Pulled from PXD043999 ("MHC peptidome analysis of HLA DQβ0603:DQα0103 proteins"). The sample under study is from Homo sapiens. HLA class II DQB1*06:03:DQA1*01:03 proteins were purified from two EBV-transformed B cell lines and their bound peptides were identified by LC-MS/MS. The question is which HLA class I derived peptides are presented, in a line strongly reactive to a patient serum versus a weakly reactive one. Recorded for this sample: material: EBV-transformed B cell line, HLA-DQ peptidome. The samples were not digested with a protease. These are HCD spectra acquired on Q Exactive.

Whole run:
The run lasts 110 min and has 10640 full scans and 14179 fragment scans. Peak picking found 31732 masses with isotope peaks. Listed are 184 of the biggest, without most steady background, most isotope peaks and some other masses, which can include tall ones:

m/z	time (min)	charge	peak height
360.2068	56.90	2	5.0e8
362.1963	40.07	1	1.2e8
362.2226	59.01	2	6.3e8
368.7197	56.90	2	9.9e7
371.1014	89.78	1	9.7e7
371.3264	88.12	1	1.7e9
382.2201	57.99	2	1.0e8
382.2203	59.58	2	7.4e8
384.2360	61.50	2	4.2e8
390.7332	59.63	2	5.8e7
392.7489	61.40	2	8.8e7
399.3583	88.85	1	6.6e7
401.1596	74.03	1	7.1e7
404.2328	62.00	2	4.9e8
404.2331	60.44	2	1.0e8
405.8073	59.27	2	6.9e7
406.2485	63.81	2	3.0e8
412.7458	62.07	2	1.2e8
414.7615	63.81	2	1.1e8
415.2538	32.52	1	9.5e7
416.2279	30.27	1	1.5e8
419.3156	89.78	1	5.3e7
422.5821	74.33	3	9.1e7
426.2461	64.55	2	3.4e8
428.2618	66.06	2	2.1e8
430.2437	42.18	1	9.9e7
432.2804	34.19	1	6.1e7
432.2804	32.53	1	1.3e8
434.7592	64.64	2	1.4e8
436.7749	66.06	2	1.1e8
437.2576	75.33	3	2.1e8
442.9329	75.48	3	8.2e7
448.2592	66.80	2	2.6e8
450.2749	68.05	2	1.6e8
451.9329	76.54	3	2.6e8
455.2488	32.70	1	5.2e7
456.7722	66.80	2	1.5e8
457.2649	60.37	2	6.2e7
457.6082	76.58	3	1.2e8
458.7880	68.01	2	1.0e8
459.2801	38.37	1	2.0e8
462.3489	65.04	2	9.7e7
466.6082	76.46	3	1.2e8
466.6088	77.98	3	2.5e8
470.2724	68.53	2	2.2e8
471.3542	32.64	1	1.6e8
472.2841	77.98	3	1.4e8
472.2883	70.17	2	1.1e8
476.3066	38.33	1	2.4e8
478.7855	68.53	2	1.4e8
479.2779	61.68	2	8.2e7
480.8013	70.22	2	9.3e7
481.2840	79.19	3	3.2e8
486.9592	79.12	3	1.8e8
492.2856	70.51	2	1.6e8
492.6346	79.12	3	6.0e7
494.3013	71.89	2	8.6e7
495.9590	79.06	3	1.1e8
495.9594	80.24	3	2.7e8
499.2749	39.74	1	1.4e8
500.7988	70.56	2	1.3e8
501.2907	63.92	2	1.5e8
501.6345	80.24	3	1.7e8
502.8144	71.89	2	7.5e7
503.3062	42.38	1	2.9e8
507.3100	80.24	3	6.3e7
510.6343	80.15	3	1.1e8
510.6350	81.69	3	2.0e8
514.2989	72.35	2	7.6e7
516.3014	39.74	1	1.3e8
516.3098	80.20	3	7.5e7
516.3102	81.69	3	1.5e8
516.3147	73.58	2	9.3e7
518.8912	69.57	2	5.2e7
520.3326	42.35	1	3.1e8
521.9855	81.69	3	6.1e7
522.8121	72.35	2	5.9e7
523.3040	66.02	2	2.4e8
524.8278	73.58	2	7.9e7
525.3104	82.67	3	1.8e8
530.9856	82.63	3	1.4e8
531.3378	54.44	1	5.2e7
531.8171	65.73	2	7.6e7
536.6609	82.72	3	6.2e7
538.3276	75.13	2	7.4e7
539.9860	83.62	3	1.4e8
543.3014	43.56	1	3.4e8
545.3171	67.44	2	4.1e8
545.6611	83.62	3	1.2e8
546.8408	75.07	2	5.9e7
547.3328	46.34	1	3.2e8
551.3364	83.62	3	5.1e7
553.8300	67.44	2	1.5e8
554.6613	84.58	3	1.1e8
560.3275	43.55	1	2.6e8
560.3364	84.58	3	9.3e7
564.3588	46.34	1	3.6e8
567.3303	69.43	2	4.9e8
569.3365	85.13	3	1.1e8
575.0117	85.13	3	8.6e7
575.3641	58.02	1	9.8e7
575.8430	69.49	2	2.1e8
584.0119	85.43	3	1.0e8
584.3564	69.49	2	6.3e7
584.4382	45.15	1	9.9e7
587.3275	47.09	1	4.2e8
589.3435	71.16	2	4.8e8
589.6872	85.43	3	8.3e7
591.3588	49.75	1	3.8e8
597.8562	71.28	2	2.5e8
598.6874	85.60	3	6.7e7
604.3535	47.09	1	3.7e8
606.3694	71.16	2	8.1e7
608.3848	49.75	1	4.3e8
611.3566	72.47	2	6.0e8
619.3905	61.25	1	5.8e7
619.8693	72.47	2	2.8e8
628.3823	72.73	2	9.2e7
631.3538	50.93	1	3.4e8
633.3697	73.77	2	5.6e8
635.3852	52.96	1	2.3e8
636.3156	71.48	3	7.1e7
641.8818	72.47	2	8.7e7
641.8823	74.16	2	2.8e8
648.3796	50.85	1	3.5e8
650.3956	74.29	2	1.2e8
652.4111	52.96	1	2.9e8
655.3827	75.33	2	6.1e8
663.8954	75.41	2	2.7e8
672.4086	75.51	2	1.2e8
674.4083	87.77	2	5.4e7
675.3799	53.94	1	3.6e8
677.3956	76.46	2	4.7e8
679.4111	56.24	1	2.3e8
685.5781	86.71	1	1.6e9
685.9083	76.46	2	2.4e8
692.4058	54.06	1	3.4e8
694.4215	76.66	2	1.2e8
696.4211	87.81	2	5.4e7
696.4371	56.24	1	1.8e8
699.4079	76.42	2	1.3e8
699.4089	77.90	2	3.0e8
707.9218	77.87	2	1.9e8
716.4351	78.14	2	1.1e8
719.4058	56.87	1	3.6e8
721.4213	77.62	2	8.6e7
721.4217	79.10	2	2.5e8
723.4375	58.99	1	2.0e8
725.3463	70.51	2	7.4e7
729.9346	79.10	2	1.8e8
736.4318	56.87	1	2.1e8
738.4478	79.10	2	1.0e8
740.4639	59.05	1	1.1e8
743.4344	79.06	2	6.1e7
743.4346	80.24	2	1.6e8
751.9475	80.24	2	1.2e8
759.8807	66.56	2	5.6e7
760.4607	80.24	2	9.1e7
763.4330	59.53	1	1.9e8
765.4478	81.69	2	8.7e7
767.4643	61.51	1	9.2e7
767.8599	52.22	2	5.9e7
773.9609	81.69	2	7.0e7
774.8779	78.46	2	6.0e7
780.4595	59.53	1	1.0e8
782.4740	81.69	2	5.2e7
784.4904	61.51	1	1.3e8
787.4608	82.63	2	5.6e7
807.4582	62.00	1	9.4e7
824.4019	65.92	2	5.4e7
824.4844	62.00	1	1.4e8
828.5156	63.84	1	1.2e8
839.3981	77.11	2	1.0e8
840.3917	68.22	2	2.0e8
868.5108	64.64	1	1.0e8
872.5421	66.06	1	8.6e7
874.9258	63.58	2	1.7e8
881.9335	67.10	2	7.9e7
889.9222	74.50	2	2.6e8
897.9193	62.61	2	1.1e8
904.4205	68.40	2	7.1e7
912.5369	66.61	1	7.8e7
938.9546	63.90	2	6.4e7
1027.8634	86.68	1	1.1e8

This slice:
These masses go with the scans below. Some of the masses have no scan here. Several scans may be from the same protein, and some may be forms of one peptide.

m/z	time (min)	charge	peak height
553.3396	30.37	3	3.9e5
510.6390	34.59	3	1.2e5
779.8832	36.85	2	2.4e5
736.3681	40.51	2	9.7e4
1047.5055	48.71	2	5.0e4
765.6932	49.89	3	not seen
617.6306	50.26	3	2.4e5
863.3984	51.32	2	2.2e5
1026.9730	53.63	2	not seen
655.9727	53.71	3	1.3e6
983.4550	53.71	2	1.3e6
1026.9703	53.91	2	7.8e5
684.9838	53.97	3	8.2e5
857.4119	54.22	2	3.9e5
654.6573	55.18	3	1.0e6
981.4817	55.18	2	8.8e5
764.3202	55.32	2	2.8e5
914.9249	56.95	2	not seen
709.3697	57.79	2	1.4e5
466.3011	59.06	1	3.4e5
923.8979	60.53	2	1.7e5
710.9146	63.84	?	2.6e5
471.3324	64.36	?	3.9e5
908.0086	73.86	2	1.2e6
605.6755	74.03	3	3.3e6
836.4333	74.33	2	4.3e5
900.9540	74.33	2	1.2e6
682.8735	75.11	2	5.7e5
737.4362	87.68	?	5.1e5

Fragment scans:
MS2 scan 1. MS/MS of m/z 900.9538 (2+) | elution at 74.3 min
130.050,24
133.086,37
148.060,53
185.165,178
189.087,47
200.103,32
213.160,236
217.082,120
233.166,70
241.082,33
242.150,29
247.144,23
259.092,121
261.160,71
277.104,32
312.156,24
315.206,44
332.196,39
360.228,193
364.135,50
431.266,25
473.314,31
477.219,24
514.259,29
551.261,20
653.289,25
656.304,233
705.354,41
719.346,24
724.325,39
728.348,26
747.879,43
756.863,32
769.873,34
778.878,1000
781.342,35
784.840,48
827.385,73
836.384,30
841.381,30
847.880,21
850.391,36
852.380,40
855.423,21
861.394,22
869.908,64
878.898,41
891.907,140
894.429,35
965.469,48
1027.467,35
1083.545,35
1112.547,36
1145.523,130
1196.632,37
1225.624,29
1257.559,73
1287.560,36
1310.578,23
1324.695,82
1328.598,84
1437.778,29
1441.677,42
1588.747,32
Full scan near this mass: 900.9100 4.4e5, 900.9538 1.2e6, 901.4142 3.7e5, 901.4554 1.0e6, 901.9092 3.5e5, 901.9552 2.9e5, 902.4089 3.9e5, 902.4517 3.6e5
Fragment matches: 148.060 -> y_1 +E | 277.104 -> y_2 +E | 364.135 -> y_3 +S | 477.219 -> y_4 +L | 855.423 -> y_7 +HLQ | 1027.467 -> y_9 +GD | 1257.559 -> y_11 +TE | 1328.598 -> y_12 +A | 1441.677 -> y_13 +L | 1588.747 -> y_14 +F | 213.160 -> b_2 +LV | 360.228 -> b_3 +F | 473.314 -> b_4 +L | 1083.545 -> b_10 | 1196.632 -> b_11 +L | 1324.695 -> b_12 +Q | 1437.778 -> b_13 +L | 130.050 -> y_1-H2O | 259.092 -> y_2-H2O | 1310.578 -> y_12-H2O | 185.165 -> a_2 | 332.196 -> internal FLA | 431.266 -> internal VFLA
Matches:
#1 LVFLATEGDHLQLSEE - near certain, 99%
From: Palmitoyl-protein thioesterase 1 (PPT1, P50897)

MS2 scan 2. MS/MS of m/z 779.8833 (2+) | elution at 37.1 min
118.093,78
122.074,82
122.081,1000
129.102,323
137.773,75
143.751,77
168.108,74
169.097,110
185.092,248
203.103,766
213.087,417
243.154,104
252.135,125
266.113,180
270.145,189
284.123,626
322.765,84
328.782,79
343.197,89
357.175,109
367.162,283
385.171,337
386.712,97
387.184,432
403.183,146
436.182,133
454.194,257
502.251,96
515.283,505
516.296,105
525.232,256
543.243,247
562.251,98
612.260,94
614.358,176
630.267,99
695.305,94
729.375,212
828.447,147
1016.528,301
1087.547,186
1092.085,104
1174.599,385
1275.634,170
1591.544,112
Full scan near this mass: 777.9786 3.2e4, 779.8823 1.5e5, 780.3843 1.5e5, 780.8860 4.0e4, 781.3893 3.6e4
Fragment matches: 203.103 -> y_2 +PS | 387.184 -> y_4 +PS | 515.283 -> y_5 +K | 614.358 -> y_6 +V | 729.375 -> y_7 +D | 828.447 -> y_8 +V | 1016.528 -> y_10 +ST | 1087.547 -> y_11 +A | 1174.599 -> y_12 +S | 1275.634 -> y_13 +T | 213.087 -> b_2 +DP | 284.123 -> b_3 +A | 385.171 -> b_4 +T | 543.243 -> b_6 +SA | 630.267 -> b_7 +S | 266.113 -> b_3-H2O | 367.162 -> b_4-H2O | 454.194 -> b_5-H2O | 525.232 -> b_6-H2O | 612.260 -> b_7-H2O | 185.092 -> a_2 | 357.175 -> a_4 | 169.097 -> internal PA | 252.135 -> internal PAT-H2O | 270.145 -> internal PAT | 343.197 -> internal DVK | 403.183 -> internal STVD
Matches:
#1 DPATSASTVDVKPSPS - near certain, 99%
From: Tax1-binding protein 1 (TAX1BP1, Q86VP1)

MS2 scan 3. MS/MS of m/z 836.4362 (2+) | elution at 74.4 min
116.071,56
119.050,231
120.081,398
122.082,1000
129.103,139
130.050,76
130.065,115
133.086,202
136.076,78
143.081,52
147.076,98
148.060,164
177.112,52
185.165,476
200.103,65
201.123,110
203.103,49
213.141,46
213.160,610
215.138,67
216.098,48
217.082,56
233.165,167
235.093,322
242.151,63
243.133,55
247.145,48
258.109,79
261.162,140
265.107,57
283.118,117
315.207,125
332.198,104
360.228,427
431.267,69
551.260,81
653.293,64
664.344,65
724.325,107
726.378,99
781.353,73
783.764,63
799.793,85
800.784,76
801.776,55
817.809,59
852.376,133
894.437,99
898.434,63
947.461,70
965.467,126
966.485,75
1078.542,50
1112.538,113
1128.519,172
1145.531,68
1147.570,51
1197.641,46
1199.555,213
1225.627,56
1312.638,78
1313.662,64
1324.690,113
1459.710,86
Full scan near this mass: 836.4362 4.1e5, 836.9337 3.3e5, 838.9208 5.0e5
Against scan 1, the neutral mass is about 129.04 Da lighter. Shared peaks include scan 1's b_2, b_3, b_12 and y_1. Moved by the same mass: scan 1's y_3 to 235.093 (y_2 here), y_7 to 726.378 (y_6 here), y_9 to 898.434 (y_8 here), y_11 to 1128.519 (y_10 here), y_12 to 1199.555 (y_11 here).
Fragment matches: 148.060 -> y_1 +E | 235.093 -> y_2 +S | 726.378 -> y_6 | 898.434 -> y_8 +GD | 1128.519 -> y_10 +TE | 1199.555 -> y_11 +A | 1312.638 -> y_12 +L | 1459.710 -> y_13 +F | 213.160 -> b_2 +LV | 360.228 -> b_3 +F | 1324.690 -> b_12 | 130.050 -> y_1-H2O | 217.082 -> y_2-H2O | 185.165 -> a_2 | 332.198 -> internal FLA | 431.267 -> internal VFLA | 120.081 -> imm(F)
Matches:
#1 LVFLATEGDHLQLSE - near certain, 99%
From: Palmitoyl-protein thioesterase 1 (PPT1, P50897)

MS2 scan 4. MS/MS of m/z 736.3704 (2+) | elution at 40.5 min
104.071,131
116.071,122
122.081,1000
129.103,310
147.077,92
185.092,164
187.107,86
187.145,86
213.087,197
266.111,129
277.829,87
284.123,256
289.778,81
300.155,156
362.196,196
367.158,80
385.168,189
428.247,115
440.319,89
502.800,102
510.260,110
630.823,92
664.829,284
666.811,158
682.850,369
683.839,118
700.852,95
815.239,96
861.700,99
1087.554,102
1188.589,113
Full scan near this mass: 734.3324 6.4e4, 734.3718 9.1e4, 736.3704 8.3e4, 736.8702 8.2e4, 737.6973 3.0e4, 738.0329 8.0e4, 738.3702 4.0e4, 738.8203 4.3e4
Relative to scan 2, the neutral mass is about 87.03 Da lighter. The peaks in common include scan 2's b_2, b_3 and b_4. Shifted by that mass: that scan's y_4 to 300.155 (y_3 here), y_5 to 428.247 (y_4 here), y_12 to 1087.554 (y_11 here), y_13 to 1188.589 (y_12 here).
Fragment matches: 116.071 -> y_1 +P | 300.155 -> y_3 +PS | 428.247 -> y_4 +K | 1087.554 -> y_11 | 1188.589 -> y_12 +T | 213.087 -> b_2 +DP | 284.123 -> b_3 +A | 385.168 -> b_4 +T | 266.111 -> b_3-H2O | 367.158 -> b_4-H2O | 185.092 -> a_2
Matches:
#1 DPATSASTVDVKPSP - very likely, 90%
From: Tax1-binding protein 1 (TAX1BP1, Q86VP1)

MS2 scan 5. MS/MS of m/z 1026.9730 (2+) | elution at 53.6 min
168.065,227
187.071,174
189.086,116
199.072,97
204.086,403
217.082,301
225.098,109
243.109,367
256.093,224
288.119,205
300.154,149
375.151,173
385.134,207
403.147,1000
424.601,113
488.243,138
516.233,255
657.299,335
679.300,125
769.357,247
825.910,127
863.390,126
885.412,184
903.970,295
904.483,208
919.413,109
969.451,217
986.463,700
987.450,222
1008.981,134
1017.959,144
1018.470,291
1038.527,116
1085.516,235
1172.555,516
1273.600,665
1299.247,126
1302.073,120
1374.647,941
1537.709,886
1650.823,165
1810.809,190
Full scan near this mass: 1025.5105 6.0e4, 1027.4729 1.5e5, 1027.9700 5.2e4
Fragment matches: 243.109 -> y_2 +HS | 657.299 -> y_5 +REE | 885.412 -> y_7 +LD | 986.463 -> y_8 +T | 1085.516 -> y_9 +V | 1172.555 -> y_10 +S | 1273.600 -> y_11 +T | 1374.647 -> y_12 +T | 1537.709 -> y_13 +Y | 769.357 -> y_13^2 | 1650.823 -> y_14 +I | 825.910 -> y_14^2 | 969.451 -> y_17^2 +TGE | 217.082 -> b_2 +DT | 403.147 -> b_4 +GE | 516.233 -> b_5 +I | 679.300 -> b_6 +Y | 1810.809 -> b_16 | 225.098 -> y_2-H2O | 199.072 -> b_2-H2O | 256.093 -> b_3-H2O | 385.134 -> b_4-H2O | 863.390 -> b_8-H2O | 189.086 -> a_2 | 375.151 -> a_4 | 1017.959 -> precursor-H2O^2 | 1018.470 -> precursor-NH3^2 | 187.071 -> internal GE | 288.119 -> internal TGE | 300.154 -> internal GEI
Matches:
#1 DTGEIYTTSVTLDREEHS - near certain, 99%
From: Desmoglein-2 (DSG2, Q14126)

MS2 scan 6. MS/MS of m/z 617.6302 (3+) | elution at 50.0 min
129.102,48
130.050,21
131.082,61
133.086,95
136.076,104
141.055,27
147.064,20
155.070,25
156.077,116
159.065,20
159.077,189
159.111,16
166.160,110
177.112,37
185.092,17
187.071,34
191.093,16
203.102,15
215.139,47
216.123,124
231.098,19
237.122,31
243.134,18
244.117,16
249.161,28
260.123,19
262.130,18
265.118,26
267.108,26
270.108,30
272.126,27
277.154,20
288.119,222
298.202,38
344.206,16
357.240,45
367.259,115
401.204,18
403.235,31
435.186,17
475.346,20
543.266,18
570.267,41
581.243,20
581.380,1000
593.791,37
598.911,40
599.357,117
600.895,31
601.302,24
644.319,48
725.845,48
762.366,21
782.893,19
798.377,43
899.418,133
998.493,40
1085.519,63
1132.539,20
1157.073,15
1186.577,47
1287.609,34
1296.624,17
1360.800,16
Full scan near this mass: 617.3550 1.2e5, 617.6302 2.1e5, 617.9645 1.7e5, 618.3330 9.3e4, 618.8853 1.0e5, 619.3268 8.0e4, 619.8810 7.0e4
Fragment matches: 156.077 -> y_1 +H | 570.267 -> y_4 +REE | 798.377 -> y_6 +LD | 899.418 -> y_7 +T | 998.493 -> y_8 +V | 1085.519 -> y_9 +S | 543.266 -> y_9^2 | 1186.577 -> y_10 +T | 593.791 -> y_10^2 | 1287.609 -> y_11 +T | 644.319 -> y_11^2 | 725.845 -> y_12^2 +Y | 159.077 -> b_2 +TG | 288.119 -> b_3 +E | 401.204 -> b_4 +I | 267.108 -> y_2-H2O | 270.108 -> b_3-H2O | 131.082 -> a_2 | 260.123 -> a_3 | 136.076 -> imm(Y)
Matches:
#1 TGEIYTTSVTLDREEH - near certain, 99%
From: Desmoglein-2 (DSG2, Q14126)

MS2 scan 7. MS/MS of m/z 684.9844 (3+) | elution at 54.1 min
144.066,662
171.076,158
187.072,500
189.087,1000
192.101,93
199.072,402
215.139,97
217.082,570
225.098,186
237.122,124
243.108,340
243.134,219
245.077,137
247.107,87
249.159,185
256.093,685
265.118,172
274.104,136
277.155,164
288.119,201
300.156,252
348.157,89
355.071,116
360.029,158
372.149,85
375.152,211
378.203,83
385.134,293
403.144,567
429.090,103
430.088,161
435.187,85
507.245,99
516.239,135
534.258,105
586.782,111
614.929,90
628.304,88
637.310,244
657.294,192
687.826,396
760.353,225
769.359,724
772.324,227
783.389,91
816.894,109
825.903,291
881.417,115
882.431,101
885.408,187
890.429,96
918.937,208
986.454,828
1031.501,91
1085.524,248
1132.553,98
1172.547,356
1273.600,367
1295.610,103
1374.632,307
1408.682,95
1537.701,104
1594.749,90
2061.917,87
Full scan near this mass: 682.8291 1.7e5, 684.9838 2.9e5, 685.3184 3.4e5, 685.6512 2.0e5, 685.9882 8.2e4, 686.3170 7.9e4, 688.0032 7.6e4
Same neutral mass as scan 5, at another charge. Shared peaks include scan 5's y_8, y_9, y_10, y_11, y_12, y_13, y_13^2 and y_14^2.
Fragment matches: 243.108 -> y_2 +HS | 372.149 -> y_3 +E | 657.294 -> y_5 +RE | 772.324 -> y_6 +D | 885.408 -> y_7 +L | 986.454 -> y_8 +T | 1085.524 -> y_9 +V | 1172.547 -> y_10 +S | 586.782 -> y_10^2 | 1273.600 -> y_11 +T | 637.310 -> y_11^2 | 1374.632 -> y_12 +T | 687.826 -> y_12^2 | 1537.701 -> y_13 +Y | 769.359 -> y_13^2 | 825.903 -> y_14^2 +I | 890.429 -> y_15^2 +E | 918.937 -> y_16^2 +G | 217.082 -> b_2 +DT | 274.104 -> b_3 +G | 403.144 -> b_4 +E | 516.239 -> b_5 +I | 225.098 -> y_2-H2O | 534.258 -> y_9-H2O^2 | 628.304 -> y_11-H2O^2 | 760.353 -> y_13-H2O^2 | 816.894 -> y_14-H2O^2 | 881.417 -> y_15-H2O^2 | 199.072 -> b_2-H2O | 256.093 -> b_3-H2O | 385.134 -> b_4-H2O | 189.087 -> a_2 | 375.152 -> a_4 | 187.072 -> internal GE | 215.139 -> internal TL | 237.122 -> internal YT-CO | 243.134 -> internal EI | 247.107 -> internal YT-H2O | 249.159 -> internal IY-CO | 265.118 -> internal YT | 277.155 -> internal IY | 288.119 -> internal TGE | 300.156 -> internal GEI | 378.203 -> internal IYT | 507.245 -> internal EIYT
Matches:
#1 DTGEIYTTSVTLDREEHS - near certain, 99%
From: Desmoglein-2 (DSG2, Q14126)

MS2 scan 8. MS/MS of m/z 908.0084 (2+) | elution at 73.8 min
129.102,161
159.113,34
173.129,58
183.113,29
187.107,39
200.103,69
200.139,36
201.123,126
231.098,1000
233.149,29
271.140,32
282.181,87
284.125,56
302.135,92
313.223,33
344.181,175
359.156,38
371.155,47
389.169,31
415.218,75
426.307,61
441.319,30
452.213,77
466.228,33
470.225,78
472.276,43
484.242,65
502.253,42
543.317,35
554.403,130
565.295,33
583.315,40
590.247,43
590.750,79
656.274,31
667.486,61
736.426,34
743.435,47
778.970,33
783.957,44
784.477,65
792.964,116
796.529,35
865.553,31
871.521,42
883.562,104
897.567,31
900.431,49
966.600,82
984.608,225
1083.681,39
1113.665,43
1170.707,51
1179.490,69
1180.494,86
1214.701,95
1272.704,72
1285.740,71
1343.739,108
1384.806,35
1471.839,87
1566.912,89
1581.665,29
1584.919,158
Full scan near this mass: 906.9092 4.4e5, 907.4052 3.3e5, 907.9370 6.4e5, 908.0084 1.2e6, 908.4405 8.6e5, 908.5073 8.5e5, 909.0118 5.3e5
Fragment matches: 231.098 -> y_2 +PD | 344.181 -> y_3 +L | 472.276 -> y_4 +K | 543.317 -> y_5 +A | 897.567 -> y_8 +IKL | 1214.701 -> y_11 +TSE | 201.123 -> b_2 +IS | 415.218 -> b_4 +VD | 502.253 -> b_5 +S | 1272.704 -> b_12 | 1343.739 -> b_13 +A | 1471.839 -> b_14 +K | 736.426 -> b_14^2 | 1584.919 -> b_15 +L | 792.964 -> b_15^2 | 183.113 -> b_2-H2O | 282.181 -> b_3-H2O | 484.242 -> b_5-H2O | 583.315 -> b_6-H2O | 900.431 -> b_9-H2O | 1566.912 -> b_15-H2O | 783.957 -> b_15-H2O^2 | 173.129 -> a_2 | 159.113 -> internal SV-CO | 187.107 -> internal SV | 200.139 -> internal AK | 284.125 -> internal SVD-H2O | 302.135 -> internal SVD | 313.223 -> internal KLA | 389.169 -> internal SVDS | 426.307 -> internal IKLA | 441.319 -> internal KLAK
Matches:
#1 ISVDSVTSEIKLAKLPD - very likely, 95%
From: Desmoglein-2 (DSG2, Q14126)

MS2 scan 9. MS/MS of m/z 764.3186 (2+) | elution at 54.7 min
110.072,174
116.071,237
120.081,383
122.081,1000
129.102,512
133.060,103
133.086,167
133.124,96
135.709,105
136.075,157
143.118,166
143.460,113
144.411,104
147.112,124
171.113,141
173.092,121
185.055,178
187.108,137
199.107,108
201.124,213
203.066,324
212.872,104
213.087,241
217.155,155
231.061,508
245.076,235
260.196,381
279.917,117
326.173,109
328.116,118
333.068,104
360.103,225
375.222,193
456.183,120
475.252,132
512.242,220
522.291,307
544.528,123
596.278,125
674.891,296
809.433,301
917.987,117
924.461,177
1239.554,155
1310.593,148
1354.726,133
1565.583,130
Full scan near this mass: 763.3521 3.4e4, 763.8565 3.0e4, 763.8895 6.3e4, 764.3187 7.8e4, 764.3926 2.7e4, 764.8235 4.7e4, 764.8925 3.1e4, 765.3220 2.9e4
Fragment matches: 147.112 -> y_1 +K | 260.196 -> y_2 +I | 375.222 -> y_3 +D | 522.291 -> y_4 +F | 809.433 -> y_7 +STV | 924.461 -> y_8 +D | 231.061 -> b_2 +DD | 360.103 -> b_3 +E | 129.102 -> y_1-H2O | 203.066 -> a_2 | 475.252 -> internal VFDI | 120.081 -> imm(F)
Matches:
#1 DDEDEDSTVFDIK - near certain, 99%
From: Membrane protein FAM174B (FAM174B, Q3ZCQ3)

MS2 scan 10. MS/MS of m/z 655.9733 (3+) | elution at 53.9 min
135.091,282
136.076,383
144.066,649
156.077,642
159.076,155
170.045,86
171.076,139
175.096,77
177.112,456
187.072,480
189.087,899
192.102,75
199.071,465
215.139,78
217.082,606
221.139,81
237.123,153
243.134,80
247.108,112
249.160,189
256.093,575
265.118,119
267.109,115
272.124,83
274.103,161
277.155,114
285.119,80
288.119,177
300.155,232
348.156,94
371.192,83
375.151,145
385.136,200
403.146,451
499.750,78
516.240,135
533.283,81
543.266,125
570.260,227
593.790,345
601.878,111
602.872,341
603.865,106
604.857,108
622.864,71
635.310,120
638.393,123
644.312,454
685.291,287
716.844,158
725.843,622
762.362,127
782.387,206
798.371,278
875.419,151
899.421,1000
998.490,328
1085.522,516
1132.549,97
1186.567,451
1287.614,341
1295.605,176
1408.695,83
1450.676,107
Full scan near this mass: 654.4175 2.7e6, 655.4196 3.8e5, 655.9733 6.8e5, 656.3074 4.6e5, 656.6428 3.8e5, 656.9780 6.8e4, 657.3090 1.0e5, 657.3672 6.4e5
Against scan 7, this peptide measures about 87.03 Da lighter. Shared peaks include that scan's b_2, b_3 and b_4. Shifted by that mass: scan 7's y_2 to 156.077 (y_1 here), y_3 to 285.119 (y_2 here), y_5 to 570.260 (y_4 here), y_6 to 685.291 (y_5 here), y_7 to 798.371 (y_6 here).
Fragment matches: 156.077 -> y_1 +H | 285.119 -> y_2 +E | 570.260 -> y_4 +RE | 685.291 -> y_5 +D | 798.371 -> y_6 +L | 899.421 -> y_7 +T | 998.490 -> y_8 +V | 499.750 -> y_8^2 | 1085.522 -> y_9 +S | 543.266 -> y_9^2 | 1186.567 -> y_10 +T | 593.790 -> y_10^2 | 1287.614 -> y_11 +T | 644.312 -> y_11^2 | 1450.676 -> y_12 +Y | 725.843 -> y_12^2 | 782.387 -> y_13^2 +I | 875.419 -> y_15^2 +GE | 217.082 -> b_2 +DT | 274.103 -> b_3 +G | 403.146 -> b_4 +E | 267.109 -> y_2-H2O | 635.310 -> y_11-H2O^2 | 716.844 -> y_12-H2O^2 | 199.071 -> b_2-H2O | 256.093 -> b_3-H2O | 385.136 -> b_4-H2O | 189.087 -> a_2 | 375.151 -> a_4 | 159.076 -> internal TG | 187.072 -> internal GE | 215.139 -> internal TL | 237.123 -> internal YT-CO | 243.134 -> internal EI | 247.108 -> internal YT-H2O | 249.160 -> internal IY-CO | 265.118 -> internal YT | 277.155 -> internal IY | 288.119 -> internal TGE | 300.155 -> internal GEI | 136.076 -> imm(Y)
Matches:
#1 DTGEIYTTSVTLDREEH - near certain, 99%
From: Desmoglein-2 (DSG2, Q14126)

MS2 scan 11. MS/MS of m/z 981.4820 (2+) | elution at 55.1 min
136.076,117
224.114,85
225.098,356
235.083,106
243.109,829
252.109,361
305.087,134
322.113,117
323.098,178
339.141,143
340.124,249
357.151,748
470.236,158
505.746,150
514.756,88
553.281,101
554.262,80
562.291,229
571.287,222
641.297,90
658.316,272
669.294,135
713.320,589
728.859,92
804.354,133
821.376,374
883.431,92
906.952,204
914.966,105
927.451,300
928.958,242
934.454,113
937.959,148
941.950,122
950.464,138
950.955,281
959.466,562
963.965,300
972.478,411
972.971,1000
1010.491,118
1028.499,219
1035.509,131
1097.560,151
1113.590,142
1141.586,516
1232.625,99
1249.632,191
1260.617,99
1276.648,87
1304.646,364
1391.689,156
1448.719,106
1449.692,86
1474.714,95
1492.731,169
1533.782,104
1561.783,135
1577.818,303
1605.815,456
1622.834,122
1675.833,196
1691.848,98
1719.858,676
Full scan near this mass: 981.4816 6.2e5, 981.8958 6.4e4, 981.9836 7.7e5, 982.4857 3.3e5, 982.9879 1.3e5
Fragment matches: 243.109 -> y_2 +HS | 357.151 -> y_3 +N | 470.236 -> y_4 +I | 571.287 -> y_5 +T | 658.316 -> y_6 +S | 821.376 -> y_7 +Y | 934.454 -> y_8 +I | 1035.509 -> y_9 +T | 1249.632 -> y_11 +TI | 713.320 -> b_6 | 927.451 -> b_8 +TI | 1028.499 -> b_9 +T | 514.756 -> b_9^2 | 1141.586 -> b_10 +I | 1304.646 -> b_11 +Y | 1391.689 -> b_12 +S | 1492.731 -> b_13 +T | 1605.815 -> b_14 +I | 1719.858 -> b_15 +N | 928.958 -> b_16^2 +H | 225.098 -> y_2-H2O | 339.141 -> y_3-H2O | 340.124 -> y_3-NH3 | 554.262 -> y_5-NH3 | 804.354 -> y_7-NH3 | 1232.625 -> y_11-NH3 | 1010.491 -> b_9-H2O | 505.746 -> b_9-H2O^2 | 562.291 -> b_10-H2O^2 | 1474.714 -> b_13-H2O | 1113.590 -> a_10 | 1276.648 -> a_11 | 1577.818 -> a_14 | 1691.848 -> a_15 | 972.478 -> precursor-H2O^2 | 972.971 -> precursor-NH3^2 | 224.114 -> internal NH-CO | 252.109 -> internal NH | 136.076 -> imm(Y)
Matches:
#1 TPRENDTITIYSTINHS - near certain, 99%
From: SLAM family member 6 (SLAMF6, Q96DU3)

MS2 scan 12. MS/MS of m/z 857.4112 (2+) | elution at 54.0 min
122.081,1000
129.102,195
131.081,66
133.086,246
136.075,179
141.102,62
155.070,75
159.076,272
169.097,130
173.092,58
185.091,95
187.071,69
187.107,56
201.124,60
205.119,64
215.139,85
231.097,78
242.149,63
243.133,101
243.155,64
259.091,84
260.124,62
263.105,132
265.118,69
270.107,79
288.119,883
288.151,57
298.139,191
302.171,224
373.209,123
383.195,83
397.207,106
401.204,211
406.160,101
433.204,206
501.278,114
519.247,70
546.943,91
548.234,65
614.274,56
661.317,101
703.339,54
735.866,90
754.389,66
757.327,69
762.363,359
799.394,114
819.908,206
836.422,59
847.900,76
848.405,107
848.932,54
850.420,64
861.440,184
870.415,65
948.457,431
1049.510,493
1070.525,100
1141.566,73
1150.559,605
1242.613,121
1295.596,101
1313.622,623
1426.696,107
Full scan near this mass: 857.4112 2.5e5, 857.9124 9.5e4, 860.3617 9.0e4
Relative to scan 6, this peptide measures about 137.06 Da lighter. Shared peaks include scan 6's b_2, b_3 and b_4. Shifted by that mass: scan 6's y_4 to 433.204 (y_3 here), y_6 to 661.317 (y_5 here), y_7 to 762.363 (y_6 here), y_9 to 948.457 (y_8 here), y_10 to 1049.510 (y_9 here).
Fragment matches: 433.204 -> y_3 +REE | 548.234 -> y_4 +D | 661.317 -> y_5 +L | 762.363 -> y_6 +T | 948.457 -> y_8 +SV | 1049.510 -> y_9 +T | 1150.559 -> y_10 +T | 1313.622 -> y_11 +Y | 1426.696 -> y_12 +I | 159.076 -> b_2 +TG | 288.119 -> b_3 +E | 401.204 -> b_4 +I | 259.091 -> y_2-H2O | 270.107 -> b_3-H2O | 383.195 -> b_4-H2O | 131.081 -> a_2 | 260.124 -> a_3 | 373.209 -> a_4 | 848.405 -> precursor-H2O^2 | 169.097 -> internal SV-H2O | 187.071 -> internal GE | 187.107 -> internal SV | 201.124 -> internal VT | 215.139 -> internal TL | 243.133 -> internal EI | 265.118 -> internal YT | 136.075 -> imm(Y)
Matches:
#1 TGEIYTTSVTLDREE - near certain, 99%
From: Desmoglein-2 (DSG2, Q14126)

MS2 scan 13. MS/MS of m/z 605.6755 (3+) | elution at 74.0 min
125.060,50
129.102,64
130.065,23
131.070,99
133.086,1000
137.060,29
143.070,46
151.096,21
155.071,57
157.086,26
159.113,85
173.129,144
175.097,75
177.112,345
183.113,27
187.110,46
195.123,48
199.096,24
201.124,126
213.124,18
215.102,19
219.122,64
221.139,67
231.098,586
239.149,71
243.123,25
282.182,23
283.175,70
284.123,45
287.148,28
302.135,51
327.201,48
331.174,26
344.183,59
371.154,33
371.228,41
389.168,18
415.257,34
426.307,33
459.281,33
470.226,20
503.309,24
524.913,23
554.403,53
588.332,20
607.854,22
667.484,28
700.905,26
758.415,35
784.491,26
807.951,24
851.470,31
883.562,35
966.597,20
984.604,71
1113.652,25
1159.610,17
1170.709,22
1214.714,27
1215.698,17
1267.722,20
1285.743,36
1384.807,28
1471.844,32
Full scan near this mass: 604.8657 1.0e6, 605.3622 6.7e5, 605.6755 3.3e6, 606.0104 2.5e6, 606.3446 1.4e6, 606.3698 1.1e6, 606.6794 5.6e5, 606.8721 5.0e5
Same neutral mass as scan 8, at another charge and at about the same time. Recurring here: that scan's b_2, b_14, y_2 and y_3.
Fragment matches: 231.098 -> y_2 +PD | 344.183 -> y_3 +L | 784.491 -> y_7 | 1113.652 -> y_10 +SEI | 607.854 -> y_11^2 +T | 700.905 -> y_13^2 +SV | 758.415 -> y_14^2 +D | 807.951 -> y_15^2 +V | 851.470 -> y_16^2 +S | 201.124 -> b_2 +IS | 1159.610 -> b_11 | 1471.844 -> b_14 +LAK | 183.113 -> b_2-H2O | 282.182 -> b_3-H2O | 173.129 -> a_2 | 284.123 -> internal SVD-H2O | 302.135 -> internal SVD | 371.228 -> internal EIK | 389.168 -> internal SVDS | 426.307 -> internal IKLA
Matches:
#1 ISVDSVTSEIKLAKLPD - very likely, 95%
From: Desmoglein-2 (DSG2, Q14126)

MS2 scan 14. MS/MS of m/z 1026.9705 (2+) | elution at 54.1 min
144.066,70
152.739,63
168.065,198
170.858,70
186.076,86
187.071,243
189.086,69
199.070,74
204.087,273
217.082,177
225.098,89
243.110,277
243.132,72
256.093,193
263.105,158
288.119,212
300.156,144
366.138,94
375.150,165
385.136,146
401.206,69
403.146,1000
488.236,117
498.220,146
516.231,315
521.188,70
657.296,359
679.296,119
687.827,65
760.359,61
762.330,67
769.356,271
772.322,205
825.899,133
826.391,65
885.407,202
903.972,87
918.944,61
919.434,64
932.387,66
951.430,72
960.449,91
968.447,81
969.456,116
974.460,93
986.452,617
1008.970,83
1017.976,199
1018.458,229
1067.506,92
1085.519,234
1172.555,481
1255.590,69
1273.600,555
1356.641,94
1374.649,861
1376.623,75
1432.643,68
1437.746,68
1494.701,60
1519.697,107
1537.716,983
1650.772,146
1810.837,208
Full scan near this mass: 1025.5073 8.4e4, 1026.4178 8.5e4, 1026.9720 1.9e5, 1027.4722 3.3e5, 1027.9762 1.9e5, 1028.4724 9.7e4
The same neutral mass as scan 7, at another charge and at about the same time. Recurring here: scan 7's y_10, y_11, y_12, y_12^2, y_13, y_13^2, y_14^2 and y_16^2.
Fragment matches: 243.110 -> y_2 +HS | 657.296 -> y_5 +REE | 772.322 -> y_6 +D | 885.407 -> y_7 +L | 986.452 -> y_8 +T | 1085.519 -> y_9 +V | 1172.555 -> y_10 +S | 1273.600 -> y_11 +T | 1374.649 -> y_12 +T | 687.827 -> y_12^2 | 1537.716 -> y_13 +Y | 769.356 -> y_13^2 | 825.899 -> y_14^2 +I | 918.944 -> y_16^2 +GE | 969.456 -> y_17^2 +T | 217.082 -> b_2 +DT | 403.146 -> b_4 +GE | 516.231 -> b_5 +I | 679.296 -> b_6 +Y | 1810.837 -> b_16 | 974.460 -> b_17^2 +H | 225.098 -> y_2-H2O | 968.447 -> y_8-H2O | 1255.590 -> y_11-H2O | 1356.641 -> y_12-H2O | 1519.697 -> y_13-H2O | 760.359 -> y_13-H2O^2 | 960.449 -> y_17-H2O^2 | 199.070 -> b_2-H2O | 256.093 -> b_3-H2O | 385.136 -> b_4-H2O | 498.220 -> b_5-H2O | 762.330 -> b_7-H2O | 189.086 -> a_2 | 375.150 -> a_4 | 488.236 -> a_5 | 1017.976 -> precursor-H2O^2 | 1018.458 -> precursor-NH3^2 | 187.071 -> internal GE | 243.132 -> internal EI | 288.119 -> internal TGE | 300.156 -> internal GEI | 401.206 -> internal TGEI
Matches:
#1 DTGEIYTTSVTLDREEHS - near certain, 99%
From: Desmoglein-2 (DSG2, Q14126)

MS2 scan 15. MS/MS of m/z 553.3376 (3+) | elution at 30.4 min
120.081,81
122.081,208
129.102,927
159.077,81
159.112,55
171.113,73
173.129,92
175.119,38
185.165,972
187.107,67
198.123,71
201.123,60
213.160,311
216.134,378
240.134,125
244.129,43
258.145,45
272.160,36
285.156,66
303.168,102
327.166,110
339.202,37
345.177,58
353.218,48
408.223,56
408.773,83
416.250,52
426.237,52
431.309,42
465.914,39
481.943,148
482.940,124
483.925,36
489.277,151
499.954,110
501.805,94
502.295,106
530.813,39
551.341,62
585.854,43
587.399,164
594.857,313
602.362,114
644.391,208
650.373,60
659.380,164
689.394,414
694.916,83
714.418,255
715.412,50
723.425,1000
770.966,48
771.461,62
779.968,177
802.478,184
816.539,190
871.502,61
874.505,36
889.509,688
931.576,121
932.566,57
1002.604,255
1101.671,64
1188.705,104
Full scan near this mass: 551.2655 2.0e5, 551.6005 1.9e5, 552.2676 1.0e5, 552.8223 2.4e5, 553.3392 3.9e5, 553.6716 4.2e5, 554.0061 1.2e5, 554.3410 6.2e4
Fragment matches: 431.309 -> y_3 +KRK | 587.399 -> y_5 +GV | 816.539 -> y_7 +TK | 408.773 -> y_7^2 | 931.576 -> y_8 +D | 1002.604 -> y_9 +A | 501.805 -> y_9^2 | 1101.671 -> y_10 +V | 551.341 -> y_10^2 | 1188.705 -> y_11 +S | 594.857 -> y_11^2 | 644.391 -> y_12^2 +V | 694.916 -> y_13^2 +T | 723.425 -> y_14^2 +G | 779.968 -> y_15^2 +L | 213.160 -> b_2 +VL | 129.102 -> y_1-H2O | 585.854 -> y_11-H2O^2 | 714.418 -> y_14-H2O^2 | 770.966 -> y_15-H2O^2 | 771.461 -> y_15-NH3^2 | 353.218 -> b_4-H2O | 185.165 -> a_2 | 159.077 -> internal GT | 159.112 -> internal VS-CO | 171.113 -> internal LG | 173.129 -> internal TV-CO | 187.107 -> internal VS | 201.123 -> internal TV | 240.134 -> internal GTV-H2O | 258.145 -> internal GTV | 272.160 -> internal LGT | 327.166 -> internal DTK-H2O | 345.177 -> internal DTK
Matches:
#1 VLGTVSVADTKGVKRK - near certain, 99%
From: Low-density lipoprotein receptor (LDLR, P01130)

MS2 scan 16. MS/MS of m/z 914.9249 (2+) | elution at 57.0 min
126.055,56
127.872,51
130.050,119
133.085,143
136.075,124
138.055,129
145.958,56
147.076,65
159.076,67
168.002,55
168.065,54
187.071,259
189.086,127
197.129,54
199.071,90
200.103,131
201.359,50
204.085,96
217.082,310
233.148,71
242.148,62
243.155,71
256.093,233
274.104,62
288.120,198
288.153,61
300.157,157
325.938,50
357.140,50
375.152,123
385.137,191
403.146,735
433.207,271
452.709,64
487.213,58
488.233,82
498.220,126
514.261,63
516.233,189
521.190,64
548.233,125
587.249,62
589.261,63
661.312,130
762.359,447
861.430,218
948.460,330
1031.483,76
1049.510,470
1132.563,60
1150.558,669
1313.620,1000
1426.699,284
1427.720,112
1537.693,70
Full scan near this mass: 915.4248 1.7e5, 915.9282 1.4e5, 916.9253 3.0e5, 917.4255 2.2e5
Compared with scan 12, this peptide measures about 115.03 Da heavier. Recurring here: scan 12's y_4, y_5, y_6, y_8, y_9, y_10, y_11 and y_12. Shifted by that mass: that scan's b_2 to 274.104 (b_3 here), b_3 to 403.146 (b_4 here), b_4 to 516.233 (b_5 here).
Fragment matches: 433.207 -> y_3 +REE | 548.233 -> y_4 +D | 661.312 -> y_5 +L | 762.359 -> y_6 +T | 861.430 -> y_7 +V | 948.460 -> y_8 +S | 1049.510 -> y_9 +T | 1150.558 -> y_10 +T | 1313.620 -> y_11 +Y | 1426.699 -> y_12 +I | 217.082 -> b_2 +DT | 274.104 -> b_3 +G | 403.146 -> b_4 +E | 516.233 -> b_5 +I | 130.050 -> y_1-H2O | 1132.563 -> y_10-H2O | 199.071 -> b_2-H2O | 256.093 -> b_3-H2O | 385.137 -> b_4-H2O | 498.220 -> b_5-H2O | 189.086 -> a_2 | 375.152 -> a_4 | 488.233 -> a_5 | 159.076 -> internal TG | 187.071 -> internal GE | 288.120 -> internal TGE | 288.153 -> internal TSV | 300.157 -> internal GEI | 514.261 -> internal LDRE | 136.075 -> imm(Y)
Matches:
#1 DTGEIYTTSVTLDREE - near certain, 99%
From: Desmoglein-2 (DSG2, Q14126)

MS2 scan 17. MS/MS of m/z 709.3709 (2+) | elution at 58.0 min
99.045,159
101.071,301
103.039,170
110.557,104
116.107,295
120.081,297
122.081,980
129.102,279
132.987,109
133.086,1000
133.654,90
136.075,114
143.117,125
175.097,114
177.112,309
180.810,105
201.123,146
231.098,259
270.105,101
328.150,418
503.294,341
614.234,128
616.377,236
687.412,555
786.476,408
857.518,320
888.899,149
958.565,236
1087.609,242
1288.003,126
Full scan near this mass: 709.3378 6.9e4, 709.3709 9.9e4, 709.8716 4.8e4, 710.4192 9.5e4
Fragment matches: 503.294 -> y_5 | 616.377 -> y_6 +I | 687.412 -> y_7 +A | 786.476 -> y_8 +V | 857.518 -> y_9 +A | 958.565 -> y_10 +T | 1087.609 -> y_11 +E | 614.234 -> b_6-H2O | 101.071 -> imm(Q)
Matches:
#1 DSQETAVAIASRLG - near certain, 99%
From: Calcium-transporting ATPase type 2C member 1 (ATP2C1, P98194)

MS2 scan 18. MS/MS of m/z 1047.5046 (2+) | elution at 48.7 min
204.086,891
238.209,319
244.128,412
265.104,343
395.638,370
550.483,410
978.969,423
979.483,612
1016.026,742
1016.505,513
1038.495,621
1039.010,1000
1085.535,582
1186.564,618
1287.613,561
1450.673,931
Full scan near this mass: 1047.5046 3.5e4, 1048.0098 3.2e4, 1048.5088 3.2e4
Compared with scan 10, this peptide measures about 128.10 Da heavier. Recurring here: scan 10's y_10, y_11 and y_12.
Fragment matches: 1186.564 -> y_10 | 1287.613 -> y_11 +T | 1450.673 -> y_12 +Y | 244.128 -> b_2 +KD | 1038.495 -> precursor-H2O^2
Matches:
#1 KDTGEIYTTSVTLDREEH - very likely, 90%
From: Desmoglein-2 (DSG2, Q14126)

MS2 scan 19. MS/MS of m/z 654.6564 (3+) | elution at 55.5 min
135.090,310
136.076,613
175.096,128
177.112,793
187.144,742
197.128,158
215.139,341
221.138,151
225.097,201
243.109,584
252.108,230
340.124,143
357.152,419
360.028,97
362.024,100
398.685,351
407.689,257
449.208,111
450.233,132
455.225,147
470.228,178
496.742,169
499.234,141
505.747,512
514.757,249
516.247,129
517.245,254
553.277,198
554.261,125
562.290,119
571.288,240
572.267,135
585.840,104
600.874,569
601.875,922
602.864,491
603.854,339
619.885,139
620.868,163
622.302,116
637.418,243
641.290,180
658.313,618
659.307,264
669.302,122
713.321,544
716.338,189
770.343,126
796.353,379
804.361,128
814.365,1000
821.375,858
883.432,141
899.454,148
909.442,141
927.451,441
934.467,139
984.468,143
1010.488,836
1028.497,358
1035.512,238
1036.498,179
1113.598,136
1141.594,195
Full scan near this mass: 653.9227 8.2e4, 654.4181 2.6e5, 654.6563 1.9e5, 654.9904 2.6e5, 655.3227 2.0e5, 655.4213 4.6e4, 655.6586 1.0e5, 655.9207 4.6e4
The same neutral mass as scan 11, in a different charge state and at about the same time. Shared peaks include scan 11's y_2, y_3, y_4, y_5, y_6, y_7, y_8 and y_9.
Fragment matches: 243.109 -> y_2 +HS | 357.152 -> y_3 +N | 470.228 -> y_4 +I | 571.288 -> y_5 +T | 658.313 -> y_6 +S | 821.375 -> y_7 +Y | 934.467 -> y_8 +I | 1035.512 -> y_9 +T | 713.321 -> b_6 | 814.365 -> b_7 +T | 407.689 -> b_7^2 | 927.451 -> b_8 +I | 1028.497 -> b_9 +T | 514.757 -> b_9^2 | 1141.594 -> b_10 +I | 225.097 -> y_2-H2O | 340.124 -> y_3-NH3 | 553.277 -> y_5-H2O | 554.261 -> y_5-NH3 | 641.290 -> y_6-NH3 | 804.361 -> y_7-NH3 | 796.353 -> b_7-H2O | 398.685 -> b_7-H2O^2 | 909.442 -> b_8-H2O | 455.225 -> b_8-H2O^2 | 1010.488 -> b_9-H2O | 505.747 -> b_9-H2O^2 | 562.290 -> b_10-H2O^2 | 899.454 -> a_8 | 187.144 -> internal TI-CO | 197.128 -> internal TI-H2O | 215.139 -> internal TI | 252.108 -> internal NH | 136.076 -> imm(Y)
Matches:
#1 TPRENDTITIYSTINHS - near certain, 99%
From: SLAM family member 6 (SLAMF6, Q96DU3)

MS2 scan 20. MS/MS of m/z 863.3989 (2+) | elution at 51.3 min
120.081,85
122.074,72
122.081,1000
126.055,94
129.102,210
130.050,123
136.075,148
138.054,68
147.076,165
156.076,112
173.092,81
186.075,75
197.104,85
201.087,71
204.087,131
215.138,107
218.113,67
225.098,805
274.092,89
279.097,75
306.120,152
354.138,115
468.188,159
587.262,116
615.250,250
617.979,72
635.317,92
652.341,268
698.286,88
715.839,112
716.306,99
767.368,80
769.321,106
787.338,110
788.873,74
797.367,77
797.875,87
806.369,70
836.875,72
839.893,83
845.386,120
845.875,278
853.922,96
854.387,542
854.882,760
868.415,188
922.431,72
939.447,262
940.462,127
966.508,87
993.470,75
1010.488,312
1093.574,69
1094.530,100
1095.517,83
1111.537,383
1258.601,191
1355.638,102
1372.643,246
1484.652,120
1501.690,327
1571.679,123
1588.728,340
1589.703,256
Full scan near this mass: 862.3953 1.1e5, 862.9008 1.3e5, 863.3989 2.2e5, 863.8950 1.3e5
Fragment matches: 652.341 -> y_5 | 767.368 -> y_6 +D | 868.415 -> y_7 +T | 939.447 -> y_8 +A | 1010.488 -> y_9 +A | 1111.537 -> y_10 +T | 1258.601 -> y_11 +F | 1372.643 -> y_12 +N | 1501.690 -> y_13 +E | 1588.728 -> y_14 +S | 225.098 -> b_2 +HS | 354.138 -> b_3 +E | 468.188 -> b_4 +N | 615.250 -> b_5 +F | 716.306 -> b_6 +T | 787.338 -> b_7 +A | 715.839 -> b_13^2 | 797.367 -> b_14^2 +Y | 279.097 -> y_2-NH3 | 635.317 -> y_5-NH3 | 922.431 -> y_8-NH3 | 993.470 -> y_9-NH3 | 1355.638 -> y_12-NH3 | 1484.652 -> y_13-NH3 | 1571.679 -> y_14-NH3 | 698.286 -> b_6-H2O | 769.321 -> b_7-H2O | 197.104 -> a_2 | 854.387 -> precursor-H2O^2 | 854.882 -> precursor-NH3^2 | 173.092 -> internal TA | 120.081 -> imm(F) | 136.075 -> imm(Y) | 797.875 -> b_14^2+i
Matches:
#1 HSENFTAATDLSRYN - near certain, 99%
From: Tumor necrosis factor receptor superfamily member 19 (TNFRSF19, Q9NS68)

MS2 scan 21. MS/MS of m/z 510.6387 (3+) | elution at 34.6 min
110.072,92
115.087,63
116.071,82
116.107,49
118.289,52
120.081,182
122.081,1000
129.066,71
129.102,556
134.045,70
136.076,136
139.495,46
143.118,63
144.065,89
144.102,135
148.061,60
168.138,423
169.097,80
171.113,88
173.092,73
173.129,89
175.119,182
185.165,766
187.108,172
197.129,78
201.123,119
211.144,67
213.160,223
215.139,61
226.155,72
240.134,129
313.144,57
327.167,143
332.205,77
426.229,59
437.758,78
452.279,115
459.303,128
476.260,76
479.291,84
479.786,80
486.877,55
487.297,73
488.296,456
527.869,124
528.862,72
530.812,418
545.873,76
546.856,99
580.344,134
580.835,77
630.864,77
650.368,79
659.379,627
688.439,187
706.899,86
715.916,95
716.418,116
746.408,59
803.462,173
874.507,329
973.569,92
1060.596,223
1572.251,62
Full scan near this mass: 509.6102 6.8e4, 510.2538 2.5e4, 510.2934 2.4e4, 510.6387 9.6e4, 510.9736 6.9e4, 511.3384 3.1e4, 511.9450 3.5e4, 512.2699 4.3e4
Against scan 15, this peptide measures about 128.10 Da lighter. Recurring here: scan 15's b_2. Shifted by that mass, divided by the ion's charge: that scan's y_5 to 459.303 (y_4 here), y_7 to 688.439 (y_6 here), y_8 to 803.462 (y_7 here), y_9 to 874.507 (y_8 here), y_9^2 to 437.758 (y_8^2 here).
Fragment matches: 175.119 -> y_1 +R | 459.303 -> y_4 +GVK | 688.439 -> y_6 +TK | 803.462 -> y_7 +D | 874.507 -> y_8 +A | 437.758 -> y_8^2 | 973.569 -> y_9 +V | 487.297 -> y_9^2 | 1060.596 -> y_10 +S | 530.812 -> y_10^2 | 580.344 -> y_11^2 +V | 630.864 -> y_12^2 +T | 659.379 -> y_13^2 +G | 715.916 -> y_14^2 +L | 213.160 -> b_2 +VL | 650.368 -> y_13-H2O^2 | 452.279 -> b_5-H2O | 185.165 -> a_2 | 716.418 -> y_14^2+i
Matches:
#1 VLGTVSVADTKGVKR - near certain, 99%
From: Low-density lipoprotein receptor (LDLR, P01130)

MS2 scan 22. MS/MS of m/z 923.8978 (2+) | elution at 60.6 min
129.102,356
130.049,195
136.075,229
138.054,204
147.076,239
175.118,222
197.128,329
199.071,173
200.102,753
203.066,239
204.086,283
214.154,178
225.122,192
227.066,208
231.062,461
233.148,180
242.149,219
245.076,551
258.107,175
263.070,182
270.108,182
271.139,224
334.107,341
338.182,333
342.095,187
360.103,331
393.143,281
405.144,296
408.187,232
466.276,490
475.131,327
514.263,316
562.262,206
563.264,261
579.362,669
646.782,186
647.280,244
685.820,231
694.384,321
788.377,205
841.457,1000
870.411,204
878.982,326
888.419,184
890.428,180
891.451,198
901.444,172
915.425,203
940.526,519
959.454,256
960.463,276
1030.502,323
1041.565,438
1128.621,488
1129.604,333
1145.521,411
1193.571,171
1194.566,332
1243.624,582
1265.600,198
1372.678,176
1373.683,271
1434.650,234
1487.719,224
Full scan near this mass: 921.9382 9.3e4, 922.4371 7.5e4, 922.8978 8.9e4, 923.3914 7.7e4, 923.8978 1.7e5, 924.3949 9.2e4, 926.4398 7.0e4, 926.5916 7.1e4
Against scan 9, the neutral mass is about 319.16 Da heavier. Shared peaks include that scan's b_2 and b_3. Shifted by that mass: that scan's y_1 to 466.276 (y_3 here), y_2 to 579.362 (y_4 here), y_3 to 694.384 (y_5 here), y_4 to 841.457 (y_6 here), y_8 to 1243.624 (y_10 here).
Fragment matches: 175.118 -> y_1 +R | 338.182 -> y_2 +Y | 466.276 -> y_3 +K | 579.362 -> y_4 +I | 694.384 -> y_5 +D | 841.457 -> y_6 +F | 940.526 -> y_7 +V | 1041.565 -> y_8 +T | 1128.621 -> y_9 +S | 1243.624 -> y_10 +D | 1372.678 -> y_11 +E | 1487.719 -> y_12 +D | 231.062 -> b_2 +DD | 360.103 -> b_3 +E | 475.131 -> b_4 +D | 342.095 -> b_3-H2O | 203.066 -> a_2 | 136.075 -> imm(Y) | 1373.683 -> y_11+i
Matches:
#1 DDEDEDSTVFDIKYR - very likely, 90%
From: Membrane protein FAM174B (FAM174B, Q3ZCQ3)

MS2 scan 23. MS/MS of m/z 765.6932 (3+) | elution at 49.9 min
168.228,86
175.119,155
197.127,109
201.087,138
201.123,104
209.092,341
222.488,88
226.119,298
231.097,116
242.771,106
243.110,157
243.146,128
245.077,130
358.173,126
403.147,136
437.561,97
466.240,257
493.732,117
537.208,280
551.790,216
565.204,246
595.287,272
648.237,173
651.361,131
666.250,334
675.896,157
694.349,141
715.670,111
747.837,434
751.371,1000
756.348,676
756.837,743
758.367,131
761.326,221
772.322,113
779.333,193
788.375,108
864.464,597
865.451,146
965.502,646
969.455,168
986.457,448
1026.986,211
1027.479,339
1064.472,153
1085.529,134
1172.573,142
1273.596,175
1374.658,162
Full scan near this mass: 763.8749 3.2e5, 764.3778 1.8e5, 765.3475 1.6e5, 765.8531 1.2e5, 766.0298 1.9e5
Relative to scan 5, this peptide measures about 242.13 Da heavier. The peaks in common include scan 5's y_2, y_8, y_9, y_10, y_11, y_12 and y_17^2. Moved by the same mass: that scan's b_5 to 758.367 (b_7 here).
Fragment matches: 243.110 -> y_2 +HS | 772.322 -> y_6 | 986.457 -> y_8 +TL | 493.732 -> y_8^2 | 1085.529 -> y_9 +V | 1172.573 -> y_10 +S | 1273.596 -> y_11 +T | 1374.658 -> y_12 +T | 969.455 -> y_17^2 | 243.146 -> b_2 +NK | 358.173 -> b_3 +D | 758.367 -> b_7 | 1026.986 -> b_18^2 | 226.119 -> b_2-NH3 | 403.147 -> internal DTGE
Matches:
#1 NKDTGEIYTTSVTLDREEHS - near certain, 99%
From: Desmoglein-2 (DSG2, Q14126)

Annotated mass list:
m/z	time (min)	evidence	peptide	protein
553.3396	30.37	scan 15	VLGTVSVADTKGVKRK	LDLR
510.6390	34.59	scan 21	VLGTVSVADTKGVKR	LDLR
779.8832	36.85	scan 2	DPATSASTVDVKPSPS	TAX1BP1
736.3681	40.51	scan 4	DPATSASTVDVKPSP	TAX1BP1
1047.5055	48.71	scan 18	KDTGEIYTTSVTLDREEH	DSG2
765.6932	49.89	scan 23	NKDTGEIYTTSVTLDREEHS	DSG2
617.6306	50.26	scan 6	TGEIYTTSVTLDREEH	DSG2
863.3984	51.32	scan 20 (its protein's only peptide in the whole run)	HSENFTAATDLSRYN	TNFRSF19 (rests on one peptide)
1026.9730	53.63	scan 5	DTGEIYTTSVTLDREEHS	DSG2
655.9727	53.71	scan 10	DTGEIYTTSVTLDREEH	DSG2
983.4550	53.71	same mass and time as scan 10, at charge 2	DTGEIYTTSVTLDREEH	DSG2
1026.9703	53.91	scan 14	DTGEIYTTSVTLDREEHS	DSG2
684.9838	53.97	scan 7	DTGEIYTTSVTLDREEHS	DSG2
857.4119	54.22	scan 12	TGEIYTTSVTLDREE	DSG2
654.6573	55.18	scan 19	TPRENDTITIYSTINHS	SLAMF6
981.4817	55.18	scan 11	TPRENDTITIYSTINHS	SLAMF6
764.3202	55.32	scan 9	DDEDEDSTVFDIK	FAM174B
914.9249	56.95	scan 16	DTGEIYTTSVTLDREE	DSG2
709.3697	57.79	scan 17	DSQETAVAIASRLG	ATP2C1
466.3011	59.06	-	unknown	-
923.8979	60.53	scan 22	DDEDEDSTVFDIKYR	FAM174B
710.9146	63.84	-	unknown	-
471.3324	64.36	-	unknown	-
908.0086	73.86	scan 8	ISVDSVTSEIKLAKLPD	DSG2
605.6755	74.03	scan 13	ISVDSVTSEIKLAKLPD	DSG2
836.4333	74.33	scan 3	LVFLATEGDHLQLSE	PPT1
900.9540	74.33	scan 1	LVFLATEGDHLQLSEE	PPT1
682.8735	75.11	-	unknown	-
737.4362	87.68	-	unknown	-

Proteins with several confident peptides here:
- Scans 1 and 3: 2 peptides of Palmitoyl-protein thioesterase 1 (PPT1, P50897). These scans cover residues 280-295 of its 306 residues.
- Scans 2 and 4: 2 peptides of Tax1-binding protein 1 (TAX1BP1, Q86VP1). These scans cover residues 495-510 of its 789 residues.
- Scans 5, 6, 7, 8, 10, 12, 13, 14, 16, 18 and 23: 8 peptides of Desmoglein-2 (DSG2, Q14126). These scans cover residues 214-233 and 438-454 of its 1118 residues.
- Scans 9 and 22: 2 peptides of Membrane protein FAM174B (FAM174B, Q3ZCQ3). These scans cover residues 145-159 of its 159 residues.
- Scans 15 and 21: 2 peptides of Low-density lipoprotein receptor (LDLR, P01130). These scans cover residues 494-509 of its 860 residues.